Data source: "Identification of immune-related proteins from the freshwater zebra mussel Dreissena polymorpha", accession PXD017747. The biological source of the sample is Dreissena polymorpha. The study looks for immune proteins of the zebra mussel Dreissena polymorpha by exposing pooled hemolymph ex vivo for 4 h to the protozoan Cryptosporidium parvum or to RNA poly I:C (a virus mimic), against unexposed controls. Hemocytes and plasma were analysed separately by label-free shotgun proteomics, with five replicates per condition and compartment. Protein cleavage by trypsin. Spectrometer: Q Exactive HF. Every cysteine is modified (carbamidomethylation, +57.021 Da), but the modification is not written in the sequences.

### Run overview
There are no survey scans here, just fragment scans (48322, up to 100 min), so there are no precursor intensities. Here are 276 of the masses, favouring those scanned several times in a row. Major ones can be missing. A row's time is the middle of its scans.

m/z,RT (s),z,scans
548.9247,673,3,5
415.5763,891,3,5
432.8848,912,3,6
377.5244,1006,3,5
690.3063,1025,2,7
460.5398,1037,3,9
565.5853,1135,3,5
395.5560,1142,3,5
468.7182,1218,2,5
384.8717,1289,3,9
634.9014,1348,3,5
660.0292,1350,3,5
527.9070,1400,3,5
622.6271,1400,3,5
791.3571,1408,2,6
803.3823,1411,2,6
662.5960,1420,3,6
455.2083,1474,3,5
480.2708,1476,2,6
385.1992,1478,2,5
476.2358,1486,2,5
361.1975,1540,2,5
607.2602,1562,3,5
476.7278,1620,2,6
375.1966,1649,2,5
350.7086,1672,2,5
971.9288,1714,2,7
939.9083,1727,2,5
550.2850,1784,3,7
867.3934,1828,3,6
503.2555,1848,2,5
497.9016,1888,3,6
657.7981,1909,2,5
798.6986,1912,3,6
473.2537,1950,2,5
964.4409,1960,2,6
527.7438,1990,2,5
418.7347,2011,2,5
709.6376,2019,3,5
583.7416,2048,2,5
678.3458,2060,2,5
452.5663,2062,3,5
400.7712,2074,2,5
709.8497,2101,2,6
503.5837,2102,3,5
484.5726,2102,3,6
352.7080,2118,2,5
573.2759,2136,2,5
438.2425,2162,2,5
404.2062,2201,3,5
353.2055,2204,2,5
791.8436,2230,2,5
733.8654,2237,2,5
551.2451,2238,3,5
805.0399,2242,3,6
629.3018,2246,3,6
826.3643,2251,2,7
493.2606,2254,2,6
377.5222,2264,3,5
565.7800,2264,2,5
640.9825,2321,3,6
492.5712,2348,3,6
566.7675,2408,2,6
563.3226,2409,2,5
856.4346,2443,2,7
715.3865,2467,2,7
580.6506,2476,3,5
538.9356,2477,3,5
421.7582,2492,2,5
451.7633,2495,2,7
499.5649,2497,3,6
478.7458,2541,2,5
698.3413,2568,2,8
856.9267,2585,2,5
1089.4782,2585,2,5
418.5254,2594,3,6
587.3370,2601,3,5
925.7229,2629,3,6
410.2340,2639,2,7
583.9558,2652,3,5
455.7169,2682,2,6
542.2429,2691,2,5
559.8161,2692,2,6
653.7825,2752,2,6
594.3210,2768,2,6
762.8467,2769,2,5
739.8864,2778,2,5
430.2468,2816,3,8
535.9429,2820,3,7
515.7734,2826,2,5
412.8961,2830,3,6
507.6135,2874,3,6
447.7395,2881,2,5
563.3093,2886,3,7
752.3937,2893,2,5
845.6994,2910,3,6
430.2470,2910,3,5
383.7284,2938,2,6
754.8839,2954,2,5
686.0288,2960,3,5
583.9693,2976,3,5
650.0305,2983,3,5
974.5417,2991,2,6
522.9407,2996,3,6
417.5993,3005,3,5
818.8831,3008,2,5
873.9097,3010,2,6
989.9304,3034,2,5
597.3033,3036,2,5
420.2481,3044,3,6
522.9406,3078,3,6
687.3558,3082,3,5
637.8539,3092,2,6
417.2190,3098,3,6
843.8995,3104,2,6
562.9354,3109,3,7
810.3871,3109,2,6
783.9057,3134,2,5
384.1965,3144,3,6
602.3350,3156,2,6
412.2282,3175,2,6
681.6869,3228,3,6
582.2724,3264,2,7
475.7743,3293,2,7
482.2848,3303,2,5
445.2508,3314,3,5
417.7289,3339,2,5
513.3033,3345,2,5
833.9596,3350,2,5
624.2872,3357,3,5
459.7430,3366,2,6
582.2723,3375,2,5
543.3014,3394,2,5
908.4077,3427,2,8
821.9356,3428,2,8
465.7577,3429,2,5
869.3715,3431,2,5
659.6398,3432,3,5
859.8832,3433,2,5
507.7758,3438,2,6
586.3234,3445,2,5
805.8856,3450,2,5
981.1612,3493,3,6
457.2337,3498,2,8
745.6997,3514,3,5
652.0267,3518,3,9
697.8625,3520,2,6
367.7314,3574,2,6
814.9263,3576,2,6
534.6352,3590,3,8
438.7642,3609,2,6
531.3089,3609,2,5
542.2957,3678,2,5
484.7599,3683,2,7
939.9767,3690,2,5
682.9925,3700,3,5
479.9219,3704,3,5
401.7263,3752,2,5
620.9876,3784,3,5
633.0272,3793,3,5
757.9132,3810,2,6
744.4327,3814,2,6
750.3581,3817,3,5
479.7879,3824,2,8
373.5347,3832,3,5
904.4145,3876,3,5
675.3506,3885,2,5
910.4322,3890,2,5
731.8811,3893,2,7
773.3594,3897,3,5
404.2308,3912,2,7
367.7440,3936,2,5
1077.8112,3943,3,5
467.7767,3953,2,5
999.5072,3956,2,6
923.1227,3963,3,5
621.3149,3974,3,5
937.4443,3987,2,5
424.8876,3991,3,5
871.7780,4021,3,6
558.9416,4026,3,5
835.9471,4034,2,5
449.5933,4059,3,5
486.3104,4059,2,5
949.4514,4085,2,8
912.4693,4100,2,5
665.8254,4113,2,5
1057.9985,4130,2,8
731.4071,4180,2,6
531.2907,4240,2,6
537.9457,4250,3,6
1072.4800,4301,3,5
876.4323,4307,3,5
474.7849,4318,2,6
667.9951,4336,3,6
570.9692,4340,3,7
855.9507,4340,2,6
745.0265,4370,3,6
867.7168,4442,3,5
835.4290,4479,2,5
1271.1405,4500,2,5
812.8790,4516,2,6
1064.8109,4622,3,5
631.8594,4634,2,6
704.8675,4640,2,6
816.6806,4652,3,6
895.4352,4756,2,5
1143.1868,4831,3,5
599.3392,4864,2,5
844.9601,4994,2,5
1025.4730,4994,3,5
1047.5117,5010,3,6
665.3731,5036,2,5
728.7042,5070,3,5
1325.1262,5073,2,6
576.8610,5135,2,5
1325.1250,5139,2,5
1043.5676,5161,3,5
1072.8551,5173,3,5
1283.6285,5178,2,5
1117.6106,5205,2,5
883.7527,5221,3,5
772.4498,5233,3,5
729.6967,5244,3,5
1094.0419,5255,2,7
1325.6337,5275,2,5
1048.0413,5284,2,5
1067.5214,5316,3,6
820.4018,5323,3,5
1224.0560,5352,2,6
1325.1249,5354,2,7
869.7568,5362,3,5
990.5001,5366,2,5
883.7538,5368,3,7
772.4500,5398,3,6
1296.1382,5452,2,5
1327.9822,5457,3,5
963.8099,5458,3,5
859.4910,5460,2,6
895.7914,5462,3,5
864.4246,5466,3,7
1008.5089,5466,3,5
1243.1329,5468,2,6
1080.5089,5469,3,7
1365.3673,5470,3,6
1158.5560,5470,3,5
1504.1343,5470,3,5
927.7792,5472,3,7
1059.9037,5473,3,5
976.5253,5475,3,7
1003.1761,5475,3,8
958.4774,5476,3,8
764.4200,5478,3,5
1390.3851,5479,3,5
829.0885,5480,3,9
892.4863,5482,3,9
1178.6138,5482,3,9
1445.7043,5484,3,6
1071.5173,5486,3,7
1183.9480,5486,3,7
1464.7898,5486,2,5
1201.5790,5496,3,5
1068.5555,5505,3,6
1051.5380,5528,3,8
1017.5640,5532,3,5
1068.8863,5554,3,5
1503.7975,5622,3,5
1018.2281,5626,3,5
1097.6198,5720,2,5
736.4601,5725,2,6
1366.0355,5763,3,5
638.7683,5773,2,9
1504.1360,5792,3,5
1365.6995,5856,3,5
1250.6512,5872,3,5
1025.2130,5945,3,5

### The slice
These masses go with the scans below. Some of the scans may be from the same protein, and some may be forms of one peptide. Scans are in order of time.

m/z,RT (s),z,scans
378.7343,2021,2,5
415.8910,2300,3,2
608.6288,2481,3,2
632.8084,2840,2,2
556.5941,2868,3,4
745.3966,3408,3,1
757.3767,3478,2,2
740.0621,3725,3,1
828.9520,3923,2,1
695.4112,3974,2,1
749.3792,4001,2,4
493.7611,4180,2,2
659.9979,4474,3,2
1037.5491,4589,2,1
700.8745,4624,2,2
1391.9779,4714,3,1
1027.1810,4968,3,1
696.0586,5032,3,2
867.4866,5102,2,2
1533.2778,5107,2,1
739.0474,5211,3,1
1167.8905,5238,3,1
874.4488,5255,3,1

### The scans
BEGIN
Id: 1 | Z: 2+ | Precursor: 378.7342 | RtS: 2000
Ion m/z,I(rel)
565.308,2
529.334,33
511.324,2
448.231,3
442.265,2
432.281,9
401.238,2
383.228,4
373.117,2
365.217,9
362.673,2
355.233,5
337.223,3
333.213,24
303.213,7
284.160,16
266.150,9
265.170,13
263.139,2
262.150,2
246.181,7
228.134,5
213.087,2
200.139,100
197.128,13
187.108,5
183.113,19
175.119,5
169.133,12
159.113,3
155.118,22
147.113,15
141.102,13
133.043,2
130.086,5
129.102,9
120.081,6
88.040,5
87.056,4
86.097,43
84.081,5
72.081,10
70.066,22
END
Peak assignments:
- Imm-P, 70.07
- Imm-V, 72.08
- Imm-K-NH3, 84.08
- Imm-L/I, 86.10
- a(1), 87.06
- y(1)-H2O, 129.10
- y(1)-NH3, 130.09
- y(1), 147.11
- int. VS-CO, 159.11
- int. PV-CO, 169.13
- int. VS, 187.11
- int. PV, 197.13
- a(2), 200.14
- b(2), 228.13
- y(2), 246.18
- y(5)++, 265.17
- int. PVS-H2O, 266.15
- int. PVS, 284.16
- y(3), 333.21
- int. PVSV, 383.23
- y(4), 432.28
- y(5)-H2O, 511.32
- y(5), 529.33
Likeliest peptide: NIPVSVK
Estimated probability: 0.85

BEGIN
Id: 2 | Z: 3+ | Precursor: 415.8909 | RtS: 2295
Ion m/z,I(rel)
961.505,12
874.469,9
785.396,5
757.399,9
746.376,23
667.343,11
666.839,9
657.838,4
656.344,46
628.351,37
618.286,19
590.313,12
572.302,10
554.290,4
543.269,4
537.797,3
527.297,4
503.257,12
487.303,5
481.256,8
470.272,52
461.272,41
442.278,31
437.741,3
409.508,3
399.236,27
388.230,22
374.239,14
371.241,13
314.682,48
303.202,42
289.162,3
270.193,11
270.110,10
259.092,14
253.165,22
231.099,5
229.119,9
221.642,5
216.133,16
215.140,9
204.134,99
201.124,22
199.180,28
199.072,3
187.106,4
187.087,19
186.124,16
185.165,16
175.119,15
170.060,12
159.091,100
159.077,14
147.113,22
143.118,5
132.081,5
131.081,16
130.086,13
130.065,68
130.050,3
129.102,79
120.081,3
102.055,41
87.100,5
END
Peak assignments:
- Imm-E, 102.06
- y(1)-H2O, 129.10
- y(1)-NH3, 130.09
- int. SA-CO, 131.08
- y(1), 147.11
- int. SA, 159.08
- Imm-W, 159.09
- y(2)-H2O, 186.12
- y(2)-NH3, 187.11
- y(2), 204.13
- b(2)-NH3, 253.17
- b(2), 270.19
- y(3), 303.20
- a(3), 371.24
- y(4), 374.24
- b(3), 399.24
- a(4), 442.28
- y(5), 461.27
- b(4), 470.27
- int. REAW, 543.27
- y(6)-H2O, 572.30
- y(6), 590.31
- a(6), 757.40
- b(6), 785.40
Likeliest peptide: IREAWESAVGK
Estimated probability: 0.99

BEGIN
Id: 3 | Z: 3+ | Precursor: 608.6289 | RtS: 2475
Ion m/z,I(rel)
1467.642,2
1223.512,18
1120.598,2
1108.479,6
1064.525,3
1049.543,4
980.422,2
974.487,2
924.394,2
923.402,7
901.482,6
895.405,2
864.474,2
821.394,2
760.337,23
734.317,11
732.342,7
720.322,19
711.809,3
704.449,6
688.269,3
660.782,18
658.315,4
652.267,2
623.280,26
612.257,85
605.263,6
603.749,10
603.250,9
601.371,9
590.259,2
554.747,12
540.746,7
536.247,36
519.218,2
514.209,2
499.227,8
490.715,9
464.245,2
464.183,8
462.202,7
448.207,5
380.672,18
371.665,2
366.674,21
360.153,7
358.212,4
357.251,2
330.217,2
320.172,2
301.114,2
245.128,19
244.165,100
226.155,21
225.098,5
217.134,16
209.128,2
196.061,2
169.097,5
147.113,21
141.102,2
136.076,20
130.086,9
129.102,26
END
Peak assignments:
- y(1)-H2O, 129.10
- y(1)-NH3, 130.09
- Imm-Y, 136.08
- y(1), 147.11
- int. PF-CO, 217.13
- int. SH, 225.10
- y(2)-H2O, 226.16
- y(2), 244.17
- int. PF, 245.13
- int. GQD, 301.11
- b(2), 320.17
- y(3), 357.25
- int. PFI, 358.21
- int. DPF, 360.15
- b(6)-H2O++, 371.67
- b(6)++, 380.67
- b(7)++, 462.20
- b(8)++, 490.72
- b(4)-NH3, 519.22
- b(4), 536.25
- b(9)++, 554.75
- y(5), 601.37
- b(10)-H2O++, 603.25
- b(10)-NH3++, 603.75
- b(5)-H2O, 605.26
- b(10)++, 612.26
- b(5), 623.28
- b(11)-NH3++, 652.27
- b(11)++, 660.78
- a(6), 732.34
- b(12)++, 734.32
- b(6), 760.34
- a(7), 895.41
- y(8), 901.48
- b(7), 923.40
- b(8), 980.42
- b(9), 1108.48
- b(10), 1223.51
- b(12), 1467.64
Likeliest peptide: RYTDSHYGQDPFIPK
Estimated probability: 0.99

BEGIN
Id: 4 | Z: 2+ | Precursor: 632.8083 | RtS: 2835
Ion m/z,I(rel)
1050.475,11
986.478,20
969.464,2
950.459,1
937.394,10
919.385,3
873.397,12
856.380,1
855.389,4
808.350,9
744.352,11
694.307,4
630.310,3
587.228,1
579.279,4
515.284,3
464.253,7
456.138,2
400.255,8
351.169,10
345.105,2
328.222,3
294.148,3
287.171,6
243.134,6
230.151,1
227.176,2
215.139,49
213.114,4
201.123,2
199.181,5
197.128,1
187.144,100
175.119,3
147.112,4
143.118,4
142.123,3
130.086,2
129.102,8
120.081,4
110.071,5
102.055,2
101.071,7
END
Peak assignments:
- Imm-E, 102.06
- y(1)-H2O, 129.10
- y(1)-NH3, 130.09
- y(1), 147.11
- a(2), 187.14
- b(2)-H2O, 197.13
- int. LL-CO, 199.18
- b(2), 215.14
- int. LL, 227.18
- y(2)-CH4SO, 230.15
- int. LE, 243.13
- y(3)-CH4SO, 287.17
- y(2), 294.15
- b(3), 328.22
- int. NDD, 345.11
- y(3), 351.17
- y(4)-CH4SO, 400.26
- y(4), 464.25
- y(5)-CH4SO, 515.28
- y(5), 579.28
- y(6)-CH4SO, 630.31
- y(6), 694.31
- y(7)-CH4SO, 744.35
- y(7), 808.35
- y(8)-CH4SO, 873.40
- y(8)-H2O, 919.39
- y(8), 937.39
- y(9)-CH4SO, 986.48
- y(9), 1050.48
Likeliest peptide: TLLENDDLGM(ox)K
Estimated probability: 0.99

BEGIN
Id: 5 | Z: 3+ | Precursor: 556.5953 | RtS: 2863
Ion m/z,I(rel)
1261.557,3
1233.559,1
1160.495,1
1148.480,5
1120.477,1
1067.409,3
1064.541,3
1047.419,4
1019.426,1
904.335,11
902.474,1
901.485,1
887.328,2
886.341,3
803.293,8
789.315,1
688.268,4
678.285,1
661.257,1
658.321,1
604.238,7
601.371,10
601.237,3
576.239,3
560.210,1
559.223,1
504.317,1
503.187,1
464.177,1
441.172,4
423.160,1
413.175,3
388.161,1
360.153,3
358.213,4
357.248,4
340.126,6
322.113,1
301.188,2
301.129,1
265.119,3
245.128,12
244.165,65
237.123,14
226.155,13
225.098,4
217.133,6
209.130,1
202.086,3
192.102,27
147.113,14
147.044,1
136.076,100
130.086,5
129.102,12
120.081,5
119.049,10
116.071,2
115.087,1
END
Relative to scan 3, the neutral mass is about 156.10 Da lighter. The peaks in common include that scan's y(1), y(2), y(3), y(5) and y(8). Moved by the same mass: that scan's b(6) to 604.24 (b(5) here), b(10) to 1067.41 (b(9) here).
Peak assignments:
- Imm-F, 120.08
- y(1)-H2O, 129.10
- y(1)-NH3, 130.09
- Imm-Y, 136.08
- y(1), 147.11
- int. PF-CO, 217.13
- int. SH, 225.10
- y(2)-H2O, 226.16
- a(2), 237.12
- y(2), 244.17
- int. PF, 245.13
- b(2), 265.12
- int. HY, 301.13
- y(5)++, 301.19
- int. DSH-H2O, 322.11
- int. DSH, 340.13
- y(3), 357.25
- int. PFI, 358.21
- int. DPF, 360.15
- int. SHY, 388.16
- int. TDSH, 441.17
- int. YGQD, 464.18
- int. DSHY, 503.19
- y(4), 504.32
- a(5), 576.24
- y(5), 601.37
- b(5), 604.24
- y(8), 901.49
- y(9), 1064.54
- b(9), 1067.41
Likeliest peptide: YTDSHYGQDPFIPK
Estimated probability: 0.99

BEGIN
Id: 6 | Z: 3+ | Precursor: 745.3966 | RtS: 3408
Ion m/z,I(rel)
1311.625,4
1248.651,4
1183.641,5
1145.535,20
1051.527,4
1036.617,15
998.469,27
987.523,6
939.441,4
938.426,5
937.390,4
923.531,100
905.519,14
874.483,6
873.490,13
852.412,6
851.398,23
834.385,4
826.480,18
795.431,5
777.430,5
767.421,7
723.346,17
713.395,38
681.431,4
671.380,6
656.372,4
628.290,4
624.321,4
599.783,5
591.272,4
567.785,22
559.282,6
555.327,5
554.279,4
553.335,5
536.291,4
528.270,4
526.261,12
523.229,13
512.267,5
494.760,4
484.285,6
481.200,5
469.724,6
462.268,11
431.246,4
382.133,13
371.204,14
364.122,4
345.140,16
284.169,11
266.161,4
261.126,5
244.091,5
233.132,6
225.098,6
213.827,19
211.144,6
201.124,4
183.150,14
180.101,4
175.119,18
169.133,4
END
Peak assignments:
- int. LP-CO, 183.15
- int. LS, 201.12
- int. LP, 211.14
- int. SH, 225.10
- int. M(ox)L-CO, 233.13
- int. M(ox)L, 261.13
- y(2)-H2O, 266.16
- y(2), 284.17
- y(3), 371.20
- y(9)++, 462.27
- b(8)++, 469.72
- y(4), 484.29
- b(9)++, 526.26
- int. PLGTAL, 553.34
- y(5), 555.33
- b(5)-NH3, 559.28
- b(10)-NH3++, 591.27
- b(10)++, 599.78
- y(6), 656.37
- y(7), 713.40
- y(8), 826.48
- y(9)-H2O, 905.52
- y(9), 923.53
- b(8), 938.43
- b(9)-CH4SO, 987.52
- y(10), 1036.62
- b(9), 1051.53
- y(11), 1183.64
- b(11), 1311.63
Likeliest peptide: KKGDFNTM(ox)LM(ox)LPLGTALSHK
Estimated probability: 0.99

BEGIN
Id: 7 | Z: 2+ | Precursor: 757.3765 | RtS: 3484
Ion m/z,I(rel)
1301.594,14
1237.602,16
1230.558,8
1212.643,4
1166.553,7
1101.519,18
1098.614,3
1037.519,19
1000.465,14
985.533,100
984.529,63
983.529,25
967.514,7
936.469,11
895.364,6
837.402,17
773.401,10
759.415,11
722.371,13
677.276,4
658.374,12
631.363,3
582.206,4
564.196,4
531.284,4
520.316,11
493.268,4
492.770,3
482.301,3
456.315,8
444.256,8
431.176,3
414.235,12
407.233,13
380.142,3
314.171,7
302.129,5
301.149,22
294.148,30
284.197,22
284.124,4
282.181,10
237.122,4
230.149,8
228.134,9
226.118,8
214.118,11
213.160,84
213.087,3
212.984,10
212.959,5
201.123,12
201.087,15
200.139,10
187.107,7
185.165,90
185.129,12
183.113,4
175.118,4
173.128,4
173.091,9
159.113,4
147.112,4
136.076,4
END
Peak assignments:
- Imm-Y, 136.08
- y(1), 147.11
- a(2), 185.17
- b(2), 213.16
- y(2)-CH4SO, 230.15
- b(3), 284.20
- y(2), 294.15
- int. LAE, 314.17
- int. TYD, 380.14
- y(3), 407.23
- int. DSDL, 431.18
- y(4)-CH4SO, 456.32
- y(4), 520.32
- y(6)-CH4SO, 658.37
- y(6), 722.37
- y(7)-CH4SO, 773.40
- y(7), 837.40
- y(8)-CH4SO, 936.47
- y(8), 1000.47
- y(9)-CH4SO, 1037.52
- y(9), 1101.52
- y(10)-CH4SO, 1166.55
- y(10), 1230.56
- y(11)-CH4SO, 1237.60
- y(11), 1301.59
Likeliest peptide: VLAETYDSDLIM(ox)K
Estimated probability: 0.99

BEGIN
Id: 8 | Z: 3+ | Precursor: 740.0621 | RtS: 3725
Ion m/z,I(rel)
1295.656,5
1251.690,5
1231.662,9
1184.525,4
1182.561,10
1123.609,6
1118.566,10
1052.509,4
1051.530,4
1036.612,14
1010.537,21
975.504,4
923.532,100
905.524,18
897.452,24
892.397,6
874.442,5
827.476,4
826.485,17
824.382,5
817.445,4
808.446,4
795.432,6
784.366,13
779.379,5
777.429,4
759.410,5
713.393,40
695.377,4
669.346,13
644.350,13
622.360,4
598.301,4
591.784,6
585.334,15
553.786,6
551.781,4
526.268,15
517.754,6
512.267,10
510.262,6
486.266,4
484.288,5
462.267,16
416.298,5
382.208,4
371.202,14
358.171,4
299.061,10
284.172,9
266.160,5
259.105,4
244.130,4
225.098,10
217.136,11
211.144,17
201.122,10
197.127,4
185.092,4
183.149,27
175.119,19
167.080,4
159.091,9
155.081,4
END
Compared with scan 6, this peptide measures about 16.00 Da lighter. Shared peaks include scan 6's y(2), y(3), y(4), y(7), y(8), y(9), y(9)++ and y(10). Shifted by that mass, divided by the ion's charge: scan 6's b(10)++ to 591.78.
Peak assignments:
- int. LP-CO, 183.15
- int. LS, 201.12
- int. LP, 211.14
- int. SH, 225.10
- y(2)-H2O, 266.16
- y(2), 284.17
- y(3), 371.20
- y(9)++, 462.27
- y(4), 484.29
- b(9)-NH3++, 517.75
- b(9)++, 526.27
- b(10)++, 591.78
- y(7)-H2O, 695.38
- y(7), 713.39
- y(8), 826.49
- b(8)-CH4SO, 874.44
- y(9)-H2O, 905.52
- y(9), 923.53
- y(10), 1036.61
- b(9), 1051.53
- b(10)-CH4SO, 1118.57
- b(10), 1182.56
- b(11), 1295.66
Likeliest peptide: KKGDFNTM(ox)LMLPLGTALSHK
Estimated probability: 0.90

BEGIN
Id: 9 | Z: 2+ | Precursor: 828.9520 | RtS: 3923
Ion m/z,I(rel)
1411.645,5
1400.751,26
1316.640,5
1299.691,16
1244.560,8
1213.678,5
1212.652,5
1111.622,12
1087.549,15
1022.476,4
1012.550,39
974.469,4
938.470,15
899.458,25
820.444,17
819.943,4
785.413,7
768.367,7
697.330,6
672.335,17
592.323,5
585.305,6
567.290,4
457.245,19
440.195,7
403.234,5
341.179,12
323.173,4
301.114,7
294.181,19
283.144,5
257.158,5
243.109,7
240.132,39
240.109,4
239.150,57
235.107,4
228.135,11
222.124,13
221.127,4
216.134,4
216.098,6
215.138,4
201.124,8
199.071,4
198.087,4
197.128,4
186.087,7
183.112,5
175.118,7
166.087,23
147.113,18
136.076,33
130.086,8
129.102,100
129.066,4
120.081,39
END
Peak assignments:
- Imm-F, 120.08
- y(1)-H2O, 129.10
- y(1)-NH3, 130.09
- Imm-Y, 136.08
- y(1), 147.11
- int. TV-H2O, 183.11
- int. SQ-H2O, 198.09
- int. TV, 201.12
- int. SQ, 216.10
- int. IN, 228.14
- b(2)-H2O, 239.15
- b(2)-NH3, 240.13
- b(2), 257.16
- y(2), 294.18
- b(3)-NH3, 341.18
- y(3), 457.25
- y(4)-H2O, 567.29
- y(4), 585.31
- b(11)-NH3++, 592.32
- y(5), 672.34
- y(6), 785.41
- p-H2O++, 819.94
- p-NH3++, 820.44
- y(7), 899.46
- y(8), 1012.55
- y(9), 1111.62
- y(10), 1212.65
- y(11), 1299.69
- y(12), 1400.75
Likeliest peptide: QKTSTVINLSQYFK
Estimated probability: 0.99

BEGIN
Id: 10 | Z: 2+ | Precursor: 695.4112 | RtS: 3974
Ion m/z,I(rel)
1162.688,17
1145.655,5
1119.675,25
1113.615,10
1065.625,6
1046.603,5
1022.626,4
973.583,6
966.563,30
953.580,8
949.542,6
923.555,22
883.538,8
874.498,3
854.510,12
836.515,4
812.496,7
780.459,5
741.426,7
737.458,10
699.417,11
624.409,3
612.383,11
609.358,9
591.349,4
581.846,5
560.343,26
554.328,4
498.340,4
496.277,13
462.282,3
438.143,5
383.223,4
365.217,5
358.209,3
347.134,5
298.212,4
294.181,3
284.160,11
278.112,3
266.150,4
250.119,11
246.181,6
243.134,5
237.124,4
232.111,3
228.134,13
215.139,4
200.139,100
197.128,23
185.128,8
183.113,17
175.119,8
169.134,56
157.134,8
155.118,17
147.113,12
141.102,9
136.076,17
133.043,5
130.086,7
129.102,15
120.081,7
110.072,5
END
Peak assignments: none made
Likeliest peptide: none found

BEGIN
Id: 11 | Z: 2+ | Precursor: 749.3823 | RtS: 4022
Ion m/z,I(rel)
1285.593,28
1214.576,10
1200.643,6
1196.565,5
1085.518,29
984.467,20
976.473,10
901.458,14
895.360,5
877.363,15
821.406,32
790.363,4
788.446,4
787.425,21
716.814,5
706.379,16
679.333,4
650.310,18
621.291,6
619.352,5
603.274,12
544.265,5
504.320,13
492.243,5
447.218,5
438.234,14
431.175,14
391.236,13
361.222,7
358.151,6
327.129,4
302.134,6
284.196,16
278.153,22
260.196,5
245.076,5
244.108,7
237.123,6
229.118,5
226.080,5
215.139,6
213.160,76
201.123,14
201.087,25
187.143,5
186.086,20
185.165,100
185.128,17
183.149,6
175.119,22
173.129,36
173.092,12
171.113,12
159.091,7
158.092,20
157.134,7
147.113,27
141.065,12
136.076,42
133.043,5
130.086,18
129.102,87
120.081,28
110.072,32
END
Relative to scan 7, the neutral mass is about 15.99 Da lighter. Recurring here: that scan's b(2), b(3) and y(1). Shifted by that mass: scan 7's y(2) to 278.15, y(3) to 391.24, y(4) to 504.32, y(6) to 706.38, y(7) to 821.41.
Peak assignments:
- y(1)-H2O, 129.10
- y(1)-NH3, 130.09
- Imm-Y, 136.08
- y(1), 147.11
- int. LA-CO, 157.13
- int. AE-CO, 173.09
- int. LA, 185.13
- a(2), 185.17
- int. AE, 201.09
- int. DL-CO, 201.12
- b(2), 213.16
- int. DL, 229.12
- y(2), 278.15
- b(3), 284.20
- int. AET, 302.13
- y(3), 391.24
- int. DSDL, 431.18
- y(4), 504.32
- y(5), 619.35
- y(6), 706.38
- y(7), 821.41
- y(8), 984.47
- y(9), 1085.52
- y(11), 1285.59
Likeliest peptide: VLAETYDSDLIMK
Estimated probability: 0.99

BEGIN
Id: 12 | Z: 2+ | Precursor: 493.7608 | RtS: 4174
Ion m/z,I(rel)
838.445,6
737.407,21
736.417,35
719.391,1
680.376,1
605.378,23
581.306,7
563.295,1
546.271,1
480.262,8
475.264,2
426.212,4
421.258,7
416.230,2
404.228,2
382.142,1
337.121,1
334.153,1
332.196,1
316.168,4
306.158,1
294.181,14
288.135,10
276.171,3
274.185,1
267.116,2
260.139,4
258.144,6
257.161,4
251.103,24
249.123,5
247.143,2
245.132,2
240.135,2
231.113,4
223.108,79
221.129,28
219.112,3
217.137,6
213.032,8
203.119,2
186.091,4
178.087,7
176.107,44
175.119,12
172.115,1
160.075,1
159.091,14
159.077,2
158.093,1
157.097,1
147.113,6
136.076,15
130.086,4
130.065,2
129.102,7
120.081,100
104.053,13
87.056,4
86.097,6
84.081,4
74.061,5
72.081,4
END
Peak assignments:
- Imm-V, 72.08
- Imm-L/I, 86.10
- Imm-M, 104.05
- Imm-F, 120.08
- Imm-Y, 136.08
- y(1)-NH3, 158.09
- y(1), 175.12
- int. ML-CO, 217.14
- int. AF, 219.11
- a(2), 223.11
- int. ML, 245.13
- int. FV, 247.14
- b(2), 251.10
- y(2)-NH3, 257.16
- y(2), 274.19
- int. MLA, 316.17
- int. LAF, 332.20
- b(3), 382.14
- y(3)-NH3, 404.23
- y(3), 421.26
- y(4)-NH3, 475.26
- y(5), 605.38
- y(6)-NH3, 719.39
- y(6), 736.42
Likeliest peptide: SYMLAFVR
Estimated probability: 0.98

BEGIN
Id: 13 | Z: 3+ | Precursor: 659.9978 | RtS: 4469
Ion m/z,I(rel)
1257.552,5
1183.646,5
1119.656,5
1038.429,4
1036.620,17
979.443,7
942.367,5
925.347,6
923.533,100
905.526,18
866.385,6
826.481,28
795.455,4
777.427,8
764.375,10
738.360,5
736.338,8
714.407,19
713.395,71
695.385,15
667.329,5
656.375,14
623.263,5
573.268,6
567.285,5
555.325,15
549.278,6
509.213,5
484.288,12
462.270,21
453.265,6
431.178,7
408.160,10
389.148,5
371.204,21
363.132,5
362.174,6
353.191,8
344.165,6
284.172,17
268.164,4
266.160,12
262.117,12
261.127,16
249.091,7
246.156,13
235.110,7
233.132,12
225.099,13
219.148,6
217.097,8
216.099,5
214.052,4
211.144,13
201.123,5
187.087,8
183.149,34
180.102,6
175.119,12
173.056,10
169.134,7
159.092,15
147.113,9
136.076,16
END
Compared with scan 8, this peptide measures about 240.19 Da lighter. Shared peaks include that scan's y(2), y(3), y(4), y(7), y(8), y(9), y(9)++ and y(10). Shifted by that mass: scan 8's b(10) to 942.37 (b(8) here).
Peak assignments:
- y(1), 147.11
- b(2), 173.06
- int. LP-CO, 183.15
- int. LS, 201.12
- int. LP, 211.14
- int. NT, 216.10
- int. SH, 225.10
- int. M(ox)L-CO, 233.13
- int. TM(ox), 249.09
- int. M(ox)L, 261.13
- int. FN, 262.12
- y(2)-H2O, 266.16
- int. PLG, 268.16
- y(2), 284.17
- int. TM(ox)L-H2O, 344.17
- y(3)-H2O, 353.19
- int. TM(ox)L, 362.17
- int. NTM(ox), 363.13
- y(3), 371.20
- int. M(ox)LM(ox), 408.16
- y(9)-H2O++, 453.27
- y(9)++, 462.27
- y(4), 484.29
- int. TM(ox)LM(ox), 509.21
- y(5), 555.33
- y(6), 656.38
- y(7)-H2O, 695.39
- y(7), 713.40
- y(8), 826.48
- y(9)-H2O, 905.53
- y(9), 923.53
- b(8)-NH3, 925.35
- b(8), 942.37
- y(10), 1036.62
- b(9)-NH3, 1038.43
- y(11)-CH4SO, 1119.66
- y(11), 1183.65
Likeliest peptide: GDFNTM(ox)LM(ox)LPLGTALSHK
Estimated probability: 0.99

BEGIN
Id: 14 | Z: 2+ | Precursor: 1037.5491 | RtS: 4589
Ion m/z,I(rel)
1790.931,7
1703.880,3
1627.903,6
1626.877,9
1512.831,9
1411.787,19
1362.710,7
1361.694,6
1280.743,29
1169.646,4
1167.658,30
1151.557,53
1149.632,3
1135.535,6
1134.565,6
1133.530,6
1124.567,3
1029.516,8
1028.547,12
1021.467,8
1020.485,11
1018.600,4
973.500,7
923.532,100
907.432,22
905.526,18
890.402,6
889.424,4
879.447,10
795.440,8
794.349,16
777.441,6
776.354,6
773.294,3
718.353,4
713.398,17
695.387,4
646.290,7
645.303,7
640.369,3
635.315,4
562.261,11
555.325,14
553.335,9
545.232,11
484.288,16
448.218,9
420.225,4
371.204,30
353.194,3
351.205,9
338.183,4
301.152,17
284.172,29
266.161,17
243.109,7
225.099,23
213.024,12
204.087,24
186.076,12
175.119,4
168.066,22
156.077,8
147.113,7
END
Compared with scan 13, the neutral mass is about 96.11 Da heavier. Recurring here: scan 13's y(1), y(2), y(3), y(4), y(5), y(7) and y(9).
Peak assignments:
- y(1), 147.11
- int. SH, 225.10
- y(2)-H2O, 266.16
- y(2), 284.17
- b(3), 301.15
- int. LSH, 338.18
- y(3)-H2O, 353.19
- y(3), 371.20
- a(4), 420.23
- b(4), 448.22
- y(4), 484.29
- b(5)-NH3, 545.23
- int. PLGTAL, 553.34
- y(5), 555.33
- b(5), 562.26
- b(6)-H2O, 645.30
- b(6)-NH3, 646.29
- y(7)-H2O, 695.39
- y(7), 713.40
- b(7), 794.35
- b(8)-H2O, 889.42
- b(8)-NH3, 890.40
- y(9)-H2O, 905.53
- b(8), 907.43
- y(9), 923.53
- y(18)++, 973.50
- y(10)-H2O, 1018.60
- p-H2O++, 1028.55
- y(11)-H2O, 1149.63
- b(10), 1151.56
- y(11), 1167.66
- y(12), 1280.74
- b(12), 1361.69
- y(13), 1411.79
- y(14), 1512.83
- y(15), 1626.88
- b(16), 1703.88
- b(17), 1790.93
Likeliest peptide: KGDFNTMLMLPLGTALSHK
Estimated probability: 0.99

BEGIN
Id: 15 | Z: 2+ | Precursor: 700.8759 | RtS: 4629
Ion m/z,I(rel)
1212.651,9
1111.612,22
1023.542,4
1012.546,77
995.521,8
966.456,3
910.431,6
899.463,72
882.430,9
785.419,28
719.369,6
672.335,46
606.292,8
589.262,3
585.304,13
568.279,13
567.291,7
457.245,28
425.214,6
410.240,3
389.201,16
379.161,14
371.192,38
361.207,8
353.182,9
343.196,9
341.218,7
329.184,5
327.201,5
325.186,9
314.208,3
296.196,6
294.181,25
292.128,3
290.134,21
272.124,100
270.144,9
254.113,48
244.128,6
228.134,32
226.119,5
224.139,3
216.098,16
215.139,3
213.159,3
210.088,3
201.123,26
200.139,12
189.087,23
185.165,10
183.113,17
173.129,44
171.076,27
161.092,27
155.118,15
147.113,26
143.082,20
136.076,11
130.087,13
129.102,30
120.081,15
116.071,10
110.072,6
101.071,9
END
Relative to scan 9, this peptide measures about 256.15 Da lighter. The peaks in common include scan 9's y(3), y(4), y(5), y(6), y(7), y(8), y(9) and y(10).
Peak assignments:
- Imm-Q, 101.07
- Imm-F, 120.08
- y(1)-H2O, 129.10
- y(1)-NH3, 130.09
- Imm-Y, 136.08
- y(1), 147.11
- a(2), 161.09
- b(2)-H2O, 171.08
- int. TV-CO, 173.13
- int. TV-H2O, 183.11
- int. VI-CO, 185.17
- b(2), 189.09
- int. IN-CO, 200.14
- int. TV, 201.12
- int. VI, 213.16
- int. SQ, 216.10
- int. IN, 228.13
- b(3)-H2O, 272.12
- b(3), 290.13
- int. QY, 292.13
- y(2), 294.18
- int. TVI-H2O, 296.20
- int. TVI, 314.21
- int. VIN, 327.20
- int. LSQ, 329.18
- int. INL, 341.22
- a(4), 361.21
- b(4)-H2O, 371.19
- int. SQY, 379.16
- b(4), 389.20
- y(3), 457.25
- y(4)-H2O, 567.29
- y(4)-NH3, 568.28
- y(4), 585.30
- y(5), 672.34
- y(6), 785.42
- y(7)-NH3, 882.43
- y(7), 899.46
- y(8)-NH3, 995.52
- y(8), 1012.55
- y(9), 1111.61
- y(10), 1212.65
Likeliest peptide: TSTVINLSQYFK
Estimated probability: 0.99

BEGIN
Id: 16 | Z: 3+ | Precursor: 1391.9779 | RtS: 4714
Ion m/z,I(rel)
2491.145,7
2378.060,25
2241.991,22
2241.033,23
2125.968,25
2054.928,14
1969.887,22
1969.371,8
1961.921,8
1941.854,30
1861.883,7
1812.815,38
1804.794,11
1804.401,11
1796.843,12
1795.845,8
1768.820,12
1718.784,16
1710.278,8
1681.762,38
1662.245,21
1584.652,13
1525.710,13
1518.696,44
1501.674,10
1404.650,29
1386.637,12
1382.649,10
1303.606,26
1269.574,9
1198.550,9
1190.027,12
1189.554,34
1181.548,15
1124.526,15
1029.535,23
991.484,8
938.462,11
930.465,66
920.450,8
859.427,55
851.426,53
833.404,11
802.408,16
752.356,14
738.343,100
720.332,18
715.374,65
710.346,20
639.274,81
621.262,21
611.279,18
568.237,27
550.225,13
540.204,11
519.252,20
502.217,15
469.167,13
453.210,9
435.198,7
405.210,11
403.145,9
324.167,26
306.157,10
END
Peak assignments:
- b(3)-H2O, 306.16
- b(3), 324.17
- int. SEDA, 403.15
- y(3), 405.21
- b(4)-H2O, 435.20
- b(4), 453.21
- int. HSED, 469.17
- y(4), 519.25
- b(5)-H2O, 550.23
- b(5), 568.24
- a(6), 611.28
- b(6)-H2O, 621.26
- b(6), 639.27
- a(7), 710.35
- y(6), 715.37
- b(7)-H2O, 720.33
- b(7), 738.34
- y(7), 802.41
- b(8), 851.43
- y(8), 859.43
- b(9)-H2O, 920.45
- y(9), 930.47
- b(9), 938.46
- b(10)-H2O, 991.48
- y(10), 1029.54
- b(11), 1124.53
- b(23)++, 1181.55
- y(11), 1189.55
- y(12), 1303.61
- y(13)-H2O, 1386.64
- y(13), 1404.65
- y(14)-NH3, 1501.67
- y(14), 1518.70
- y(28)++, 1525.71
- y(31)++, 1662.25
- y(15), 1681.76
- y(32)-NH3++, 1710.28
- y(32)++, 1718.78
- y(16), 1812.82
- y(17), 1941.85
- y(18), 2054.93
- y(19), 2125.97
- y(21), 2378.06
- y(22), 2491.15
Likeliest peptide: VHSEDAVISADSSTGQVIHDALEMYNTNCVAGSPVNTER
Estimated probability: 0.98

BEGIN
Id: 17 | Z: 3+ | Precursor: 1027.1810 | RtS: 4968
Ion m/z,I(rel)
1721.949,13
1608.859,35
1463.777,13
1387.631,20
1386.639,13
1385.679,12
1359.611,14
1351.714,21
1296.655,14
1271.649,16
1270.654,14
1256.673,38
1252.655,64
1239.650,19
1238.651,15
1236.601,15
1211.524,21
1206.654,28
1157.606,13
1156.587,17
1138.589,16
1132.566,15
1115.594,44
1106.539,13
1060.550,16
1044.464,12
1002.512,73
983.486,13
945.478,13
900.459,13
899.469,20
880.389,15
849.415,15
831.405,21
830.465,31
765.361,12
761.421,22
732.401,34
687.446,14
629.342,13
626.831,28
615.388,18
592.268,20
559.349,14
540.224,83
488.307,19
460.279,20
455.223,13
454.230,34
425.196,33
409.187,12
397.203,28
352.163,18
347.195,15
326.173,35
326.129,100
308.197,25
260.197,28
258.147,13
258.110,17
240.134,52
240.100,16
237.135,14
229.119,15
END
Peak assignments:
- int. DI, 229.12
- int. HV, 237.14
- int. QE-H2O, 240.10
- int. IGS-H2O, 240.13
- int. QE, 258.11
- int. IGS, 258.15
- y(2), 260.20
- b(3), 326.13
- int. HVD, 352.16
- a(4), 397.20
- b(4), 425.20
- y(4), 488.31
- b(5), 540.22
- y(11)++, 626.83
- y(7), 830.47
- y(8), 945.48
- y(9), 1002.51
- y(10), 1115.59
- b(11), 1211.52
- y(23)-CH4SO++, 1238.65
- y(11), 1252.66
- y(23)++, 1270.65
- y(12), 1351.71
- y(15), 1608.86
- y(16), 1721.95
Likeliest peptide: MGHVDPM(ox)QEGLFIGSLVHIGDVQDDILK
Estimated probability: 0.99

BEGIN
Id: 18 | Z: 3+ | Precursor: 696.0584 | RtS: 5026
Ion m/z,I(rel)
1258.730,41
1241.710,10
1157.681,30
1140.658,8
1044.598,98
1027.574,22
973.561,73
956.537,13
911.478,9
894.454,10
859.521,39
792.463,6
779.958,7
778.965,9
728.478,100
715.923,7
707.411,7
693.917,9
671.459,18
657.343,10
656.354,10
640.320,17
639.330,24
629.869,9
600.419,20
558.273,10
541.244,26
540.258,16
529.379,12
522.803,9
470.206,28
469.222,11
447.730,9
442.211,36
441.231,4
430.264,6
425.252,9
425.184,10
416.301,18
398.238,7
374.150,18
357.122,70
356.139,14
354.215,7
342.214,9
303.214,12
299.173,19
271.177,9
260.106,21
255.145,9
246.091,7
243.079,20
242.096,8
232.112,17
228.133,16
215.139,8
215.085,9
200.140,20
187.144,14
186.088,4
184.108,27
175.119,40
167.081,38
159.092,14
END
Peak assignments:
- y(1), 175.12
- int. AN, 186.09
- int. TI-CO, 187.14
- y(3)-NH3++, 200.14
- int. TI, 215.14
- int. NI, 228.13
- a(2), 232.11
- b(2)-H2O, 242.10
- b(2)-NH3, 243.08
- int. MN, 246.09
- b(2), 260.11
- int. VK(carb), 271.18
- int. NIA, 299.17
- y(2), 303.21
- int. AVK(carb), 342.21
- b(3)-H2O, 356.14
- b(3)-NH3, 357.12
- b(3), 374.15
- int. NIAV, 398.24
- y(3), 416.30
- y(8)++, 430.26
- b(4)-H2O, 469.22
- b(4)-NH3, 470.21
- y(10)++, 522.80
- y(4), 529.38
- b(5)-H2O, 540.26
- b(5)-NH3, 541.24
- b(5), 558.27
- y(5), 600.42
- y(12)++, 629.87
- b(6)-H2O, 639.33
- b(6), 657.34
- y(6), 671.46
- y(7), 728.48
- y(8), 859.52
- b(8)-H2O, 911.48
- b(18)++, 956.54
- y(9), 973.56
- y(10)-NH3, 1027.57
- y(10), 1044.60
- y(11)-NH3, 1140.66
- y(11), 1157.68
- y(12)-NH3, 1241.71
- y(12), 1258.73
Likeliest peptide: QMNIAVK(carb)TIANMGAALIKR
Estimated probability: 0.90

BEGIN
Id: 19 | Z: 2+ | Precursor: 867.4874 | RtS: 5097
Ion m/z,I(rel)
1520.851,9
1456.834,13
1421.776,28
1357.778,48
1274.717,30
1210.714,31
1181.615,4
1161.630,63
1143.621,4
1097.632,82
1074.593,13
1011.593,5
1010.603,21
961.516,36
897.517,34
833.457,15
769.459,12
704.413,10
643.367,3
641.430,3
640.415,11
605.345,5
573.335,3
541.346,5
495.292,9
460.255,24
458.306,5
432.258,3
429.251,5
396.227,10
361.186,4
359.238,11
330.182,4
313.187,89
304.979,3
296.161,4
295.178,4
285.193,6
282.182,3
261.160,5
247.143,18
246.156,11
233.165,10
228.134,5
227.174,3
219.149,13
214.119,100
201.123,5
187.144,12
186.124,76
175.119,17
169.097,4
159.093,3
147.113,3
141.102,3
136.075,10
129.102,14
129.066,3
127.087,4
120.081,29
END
Peak assignments:
- Imm-F, 120.08
- y(1), 175.12
- a(2), 186.12
- int. IS, 201.12
- b(2), 214.12
- int. VF-CO, 219.15
- int. FI-CO, 233.17
- y(2), 246.16
- int. VF, 247.14
- int. FI, 261.16
- a(3), 285.19
- b(3)-H2O, 295.18
- b(3)-NH3, 296.16
- b(3), 313.19
- y(3), 359.24
- a(4), 432.26
- y(4), 458.31
- b(4), 460.26
- y(5)-CH4SO, 541.35
- b(5), 573.34
- y(5), 605.35
- y(6)-CH4SO, 640.42
- y(6), 704.41
- y(7)-CH4SO, 769.46
- y(7), 833.46
- y(8)-CH4SO, 897.52
- y(8), 961.52
- y(9)-CH4SO, 1010.60
- y(9), 1074.59
- y(10)-CH4SO, 1097.63
- y(10)-H2O, 1143.62
- y(10), 1161.63
- y(11)-CH4SO, 1210.71
- y(11), 1274.72
- y(12)-CH4SO, 1357.78
- y(12), 1421.78
- y(13), 1520.85
Likeliest peptide: NVVFISIQEVM(ox)VLAR
Estimated probability: 0.99

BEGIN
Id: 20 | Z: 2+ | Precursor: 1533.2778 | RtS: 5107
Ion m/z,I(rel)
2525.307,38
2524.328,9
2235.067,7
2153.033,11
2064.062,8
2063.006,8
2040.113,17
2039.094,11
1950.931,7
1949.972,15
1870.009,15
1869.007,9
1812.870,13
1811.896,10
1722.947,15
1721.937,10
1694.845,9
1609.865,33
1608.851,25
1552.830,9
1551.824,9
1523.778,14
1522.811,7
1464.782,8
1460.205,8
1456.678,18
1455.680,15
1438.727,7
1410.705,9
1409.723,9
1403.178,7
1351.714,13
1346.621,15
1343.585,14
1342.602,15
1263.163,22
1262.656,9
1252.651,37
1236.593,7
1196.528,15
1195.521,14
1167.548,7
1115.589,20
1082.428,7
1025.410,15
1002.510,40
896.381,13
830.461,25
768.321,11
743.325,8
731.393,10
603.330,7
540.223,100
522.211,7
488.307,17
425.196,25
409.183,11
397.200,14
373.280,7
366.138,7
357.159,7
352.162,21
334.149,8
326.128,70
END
Peak assignments:
- b(3), 326.13
- int. HVD, 352.16
- int. PMQ, 357.16
- y(3), 373.28
- a(4), 397.20
- int. GHVD, 409.18
- b(4), 425.20
- y(4), 488.31
- b(5)-H2O, 522.21
- b(5), 540.22
- y(5), 603.33
- y(6), 731.39
- b(7), 768.32
- y(7), 830.46
- b(8), 896.38
- y(9), 1002.51
- b(9), 1025.41
- b(10), 1082.43
- y(10), 1115.59
- b(11), 1195.52
- b(11) 13C, 1196.53
- y(11), 1252.65
- y(23)++, 1262.66
- y(23)++ 13C, 1263.16
- b(12), 1342.60
- y(12), 1351.71
- b(13), 1455.68
- b(13) 13C, 1456.68
- y(13), 1464.78
- p-NH3++, 1523.78
- y(14), 1551.82
- y(14) 13C, 1552.83
- y(15), 1608.85
- y(15) 13C, 1609.87
- y(16), 1721.94
- y(16) 13C, 1722.95
- b(17), 1811.90
- y(17), 1869.01
- y(17) 13C, 1870.01
- y(19), 2039.09
- y(19) 13C, 2040.11
- y(23), 2524.33
Likeliest peptide: MGHVDPMQEGLFIGSLVHIGDVQDDILK at M+2
Estimated probability: 0.98

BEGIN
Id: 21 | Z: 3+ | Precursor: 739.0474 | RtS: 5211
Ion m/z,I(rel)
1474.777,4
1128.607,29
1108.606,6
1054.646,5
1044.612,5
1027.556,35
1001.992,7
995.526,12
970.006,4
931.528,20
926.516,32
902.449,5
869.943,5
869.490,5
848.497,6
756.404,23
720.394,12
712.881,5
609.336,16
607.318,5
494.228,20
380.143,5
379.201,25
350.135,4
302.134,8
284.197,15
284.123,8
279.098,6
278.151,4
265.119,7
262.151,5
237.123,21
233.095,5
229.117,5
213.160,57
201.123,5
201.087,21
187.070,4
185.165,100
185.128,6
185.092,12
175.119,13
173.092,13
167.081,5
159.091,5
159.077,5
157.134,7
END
Relative to scan 7, this peptide measures about 701.38 Da heavier. Shared peaks include scan 7's b(2) and b(3). Moved by the same mass: scan 7's y(1) to 848.50 (y(7) here), y(2) to 995.53 (y(8) here), y(3) to 1108.61 (y(9) here).
Peak assignments:
- int. LA-CO, 157.13
- int. AE-CO, 173.09
- int. LA, 185.13
- a(2), 185.17
- int. AE, 201.09
- int. DL-CO, 201.12
- b(2), 213.16
- int. DL, 229.12
- int. TM, 233.10
- int. TY-CO, 237.12
- int. TY, 265.12
- y(2), 278.15
- int. YD, 279.10
- int. AET-H2O, 284.12
- b(3), 284.20
- int. AET, 302.13
- y(3), 379.20
- int. TYD, 380.14
- y(4), 494.23
- y(5), 607.32
- y(6), 720.39
- y(7), 848.50
- y(8)-CH4SO, 931.53
- y(8), 995.53
- y(17)++, 1001.99
- y(9)-CH4SO, 1044.61
- y(9), 1108.61
- y(13)-CH4SO, 1474.78
Likeliest peptide: VLAETYDSDLIM(ox)KLIDTMK
Estimated probability: 0.99

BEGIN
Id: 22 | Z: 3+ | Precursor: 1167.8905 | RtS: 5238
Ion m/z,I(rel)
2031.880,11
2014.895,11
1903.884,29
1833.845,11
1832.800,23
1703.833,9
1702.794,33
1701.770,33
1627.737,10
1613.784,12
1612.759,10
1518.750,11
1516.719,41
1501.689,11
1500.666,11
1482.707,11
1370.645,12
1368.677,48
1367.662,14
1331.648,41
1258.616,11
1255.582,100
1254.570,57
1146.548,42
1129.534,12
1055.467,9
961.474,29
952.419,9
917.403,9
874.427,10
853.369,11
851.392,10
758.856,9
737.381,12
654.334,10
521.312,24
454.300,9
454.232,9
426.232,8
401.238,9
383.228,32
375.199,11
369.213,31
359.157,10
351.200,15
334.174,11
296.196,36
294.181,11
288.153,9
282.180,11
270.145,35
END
Peak assignments:
- int. SIS-H2O, 270.15
- int. SIS, 288.15
- y(2), 294.18
- b(3)-H2O, 296.20
- int. SVGD, 359.16
- int. LFN, 375.20
- b(4)-H2O, 383.23
- b(4), 401.24
- y(4), 521.31
- b(7)-H2O, 654.33
- y(6), 737.38
- y(14)++, 758.86
- y(16)++, 851.39
- y(7), 874.43
- y(8), 961.47
- y(10)-NH3, 1129.53
- y(10), 1146.55
- y(12), 1331.65
- y(27)++, 1500.67
- y(14), 1516.72
- y(15)-NH3, 1627.74
- y(16), 1701.77
- y(17), 1832.80
- y(18), 1903.88
- y(19)-NH3, 2014.90
Likeliest peptide: LSISVGDLFNMYQQAMGQGQGQGQSHSENLFK at M+2
Estimated probability: 0.90

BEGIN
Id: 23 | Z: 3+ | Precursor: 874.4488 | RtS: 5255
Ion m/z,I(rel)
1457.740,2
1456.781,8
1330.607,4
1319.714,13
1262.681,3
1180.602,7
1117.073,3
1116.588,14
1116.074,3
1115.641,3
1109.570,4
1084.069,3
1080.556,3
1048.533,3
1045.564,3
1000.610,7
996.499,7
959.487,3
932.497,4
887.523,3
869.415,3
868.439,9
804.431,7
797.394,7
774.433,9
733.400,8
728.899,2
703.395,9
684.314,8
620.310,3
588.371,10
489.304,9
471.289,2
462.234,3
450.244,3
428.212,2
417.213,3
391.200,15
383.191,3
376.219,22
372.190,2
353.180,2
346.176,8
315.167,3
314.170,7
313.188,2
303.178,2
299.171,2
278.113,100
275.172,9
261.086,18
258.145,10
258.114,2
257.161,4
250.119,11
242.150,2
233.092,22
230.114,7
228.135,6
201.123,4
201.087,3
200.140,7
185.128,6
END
Peak assignments:
- int. IA, 185.13
- int. NI-CO, 200.14
- int. AE, 201.09
- int. LS, 201.12
- int. NI, 228.14
- int. TQ, 230.11
- a(2), 250.12
- y(2)-H2O, 257.16
- y(2)-NH3, 258.15
- b(2)-NH3, 261.09
- y(2), 275.17
- b(2), 278.11
- int. NIA, 299.17
- int. IAE, 314.17
- int. SIN, 315.17
- y(3), 376.22
- b(3), 391.20
- int. NIAE, 428.21
- b(4), 462.23
- y(4)-H2O, 471.29
- y(4), 489.30
- y(5), 588.37
- y(6), 703.40
- y(13)++, 728.90
- y(7), 774.43
- p-H2O+++, 868.44
- y(8), 887.52
- y(17)++, 959.49
- y(9), 1000.61
- y(19)++, 1080.56
- y(20)-CH4SO++, 1084.07
- y(10), 1115.64
- y(20)++, 1116.07
- y(11), 1262.68
- y(12), 1319.71
- y(13), 1456.78
Likeliest peptide: YNIAELSINM(ox)HGFDLLADVLTQK
Estimated probability: 0.99

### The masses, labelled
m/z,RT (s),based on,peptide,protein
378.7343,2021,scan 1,NIPVSVK,Vitellogenin domain-containing protein (A0A9D4BFA6)
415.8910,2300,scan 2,IREAWESAVGK,Vitellogenin domain-containing protein (A0A9D4BFA6)
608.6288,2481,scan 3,RYTDSHYGQDPFIPK,Vitellogenin domain-containing protein (A0A9D4BFA6)
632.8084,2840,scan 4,TLLENDDLGM(ox)K,Vitellogenin domain-containing protein (A0A9D4BFA6)
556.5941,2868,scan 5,YTDSHYGQDPFIPK,Vitellogenin domain-containing protein (A0A9D4BFA6)
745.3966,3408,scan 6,KKGDFNTM(ox)LM(ox)LPLGTALSHK,Vitellogenin domain-containing protein (A0A9D4BFA6)
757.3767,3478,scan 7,VLAETYDSDLIM(ox)K,Vitellogenin domain-containing protein (A0A9D4BFA6)
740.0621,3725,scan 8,KKGDFNTM(ox)LMLPLGTALSHK,Vitellogenin domain-containing protein (A0A9D4BFA6)
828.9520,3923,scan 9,QKTSTVINLSQYFK,Vitellogenin domain-containing protein (A0A9D4BFA6)
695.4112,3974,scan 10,no label,-
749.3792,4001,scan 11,VLAETYDSDLIMK,Vitellogenin domain-containing protein (A0A9D4BFA6)
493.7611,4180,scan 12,SYMLAFVR,Vitellogenin domain-containing protein (A0A9D4BFA6)
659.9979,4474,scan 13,GDFNTM(ox)LM(ox)LPLGTALSHK,Vitellogenin domain-containing protein (A0A9D4BFA6)
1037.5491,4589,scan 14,KGDFNTMLMLPLGTALSHK,Vitellogenin domain-containing protein (A0A9D4BFA6)
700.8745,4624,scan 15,TSTVINLSQYFK,Vitellogenin domain-containing protein (A0A9D4BFA6)
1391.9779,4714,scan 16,VHSEDAVISADSSTGQVIHDALEMYNTNCVAGSPVNTER,Vitellogenin domain-containing protein (A0A9D4BFA6)
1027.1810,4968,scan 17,MGHVDPM(ox)QEGLFIGSLVHIGDVQDDILK,Vitellogenin domain-containing protein (A0A9D4BFA6)
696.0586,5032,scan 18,QMNIAVK(carb)TIANMGAALIKR,Vitellogenin domain-containing protein (A0A9D4BFA6)
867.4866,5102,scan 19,NVVFISIQEVM(ox)VLAR,Vitellogenin domain-containing protein (A0A9D4BFA6)
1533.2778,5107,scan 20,MGHVDPMQEGLFIGSLVHIGDVQDDILK at M+2,Vitellogenin domain-containing protein (A0A9D4BFA6)
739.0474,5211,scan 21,VLAETYDSDLIM(ox)KLIDTMK,Vitellogenin domain-containing protein (A0A9D4BFA6)
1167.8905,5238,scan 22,LSISVGDLFNMYQQAMGQGQGQGQSHSENLFK at M+2,Vitellogenin domain-containing protein (A0A9D4BFA6)
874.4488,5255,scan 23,YNIAELSINM(ox)HGFDLLADVLTQK,Vitellogenin domain-containing protein (A0A9D4BFA6)

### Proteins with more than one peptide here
- Scans 1, 2, 3, 4, 5, 6, 7, 8, 9, 11, 12, 13, 14, 15, 16, 17, 18, 19, 20, 21, 22 and 23: 19 peptides of Vitellogenin domain-containing protein (DPMN_192633, A0A9D4BFA6). These scans cover residues 416-443, 451-542, 551-557, 604-622, 632-650, 652-662, 676-689, 729-783 and 819-833 of its 1555 residues.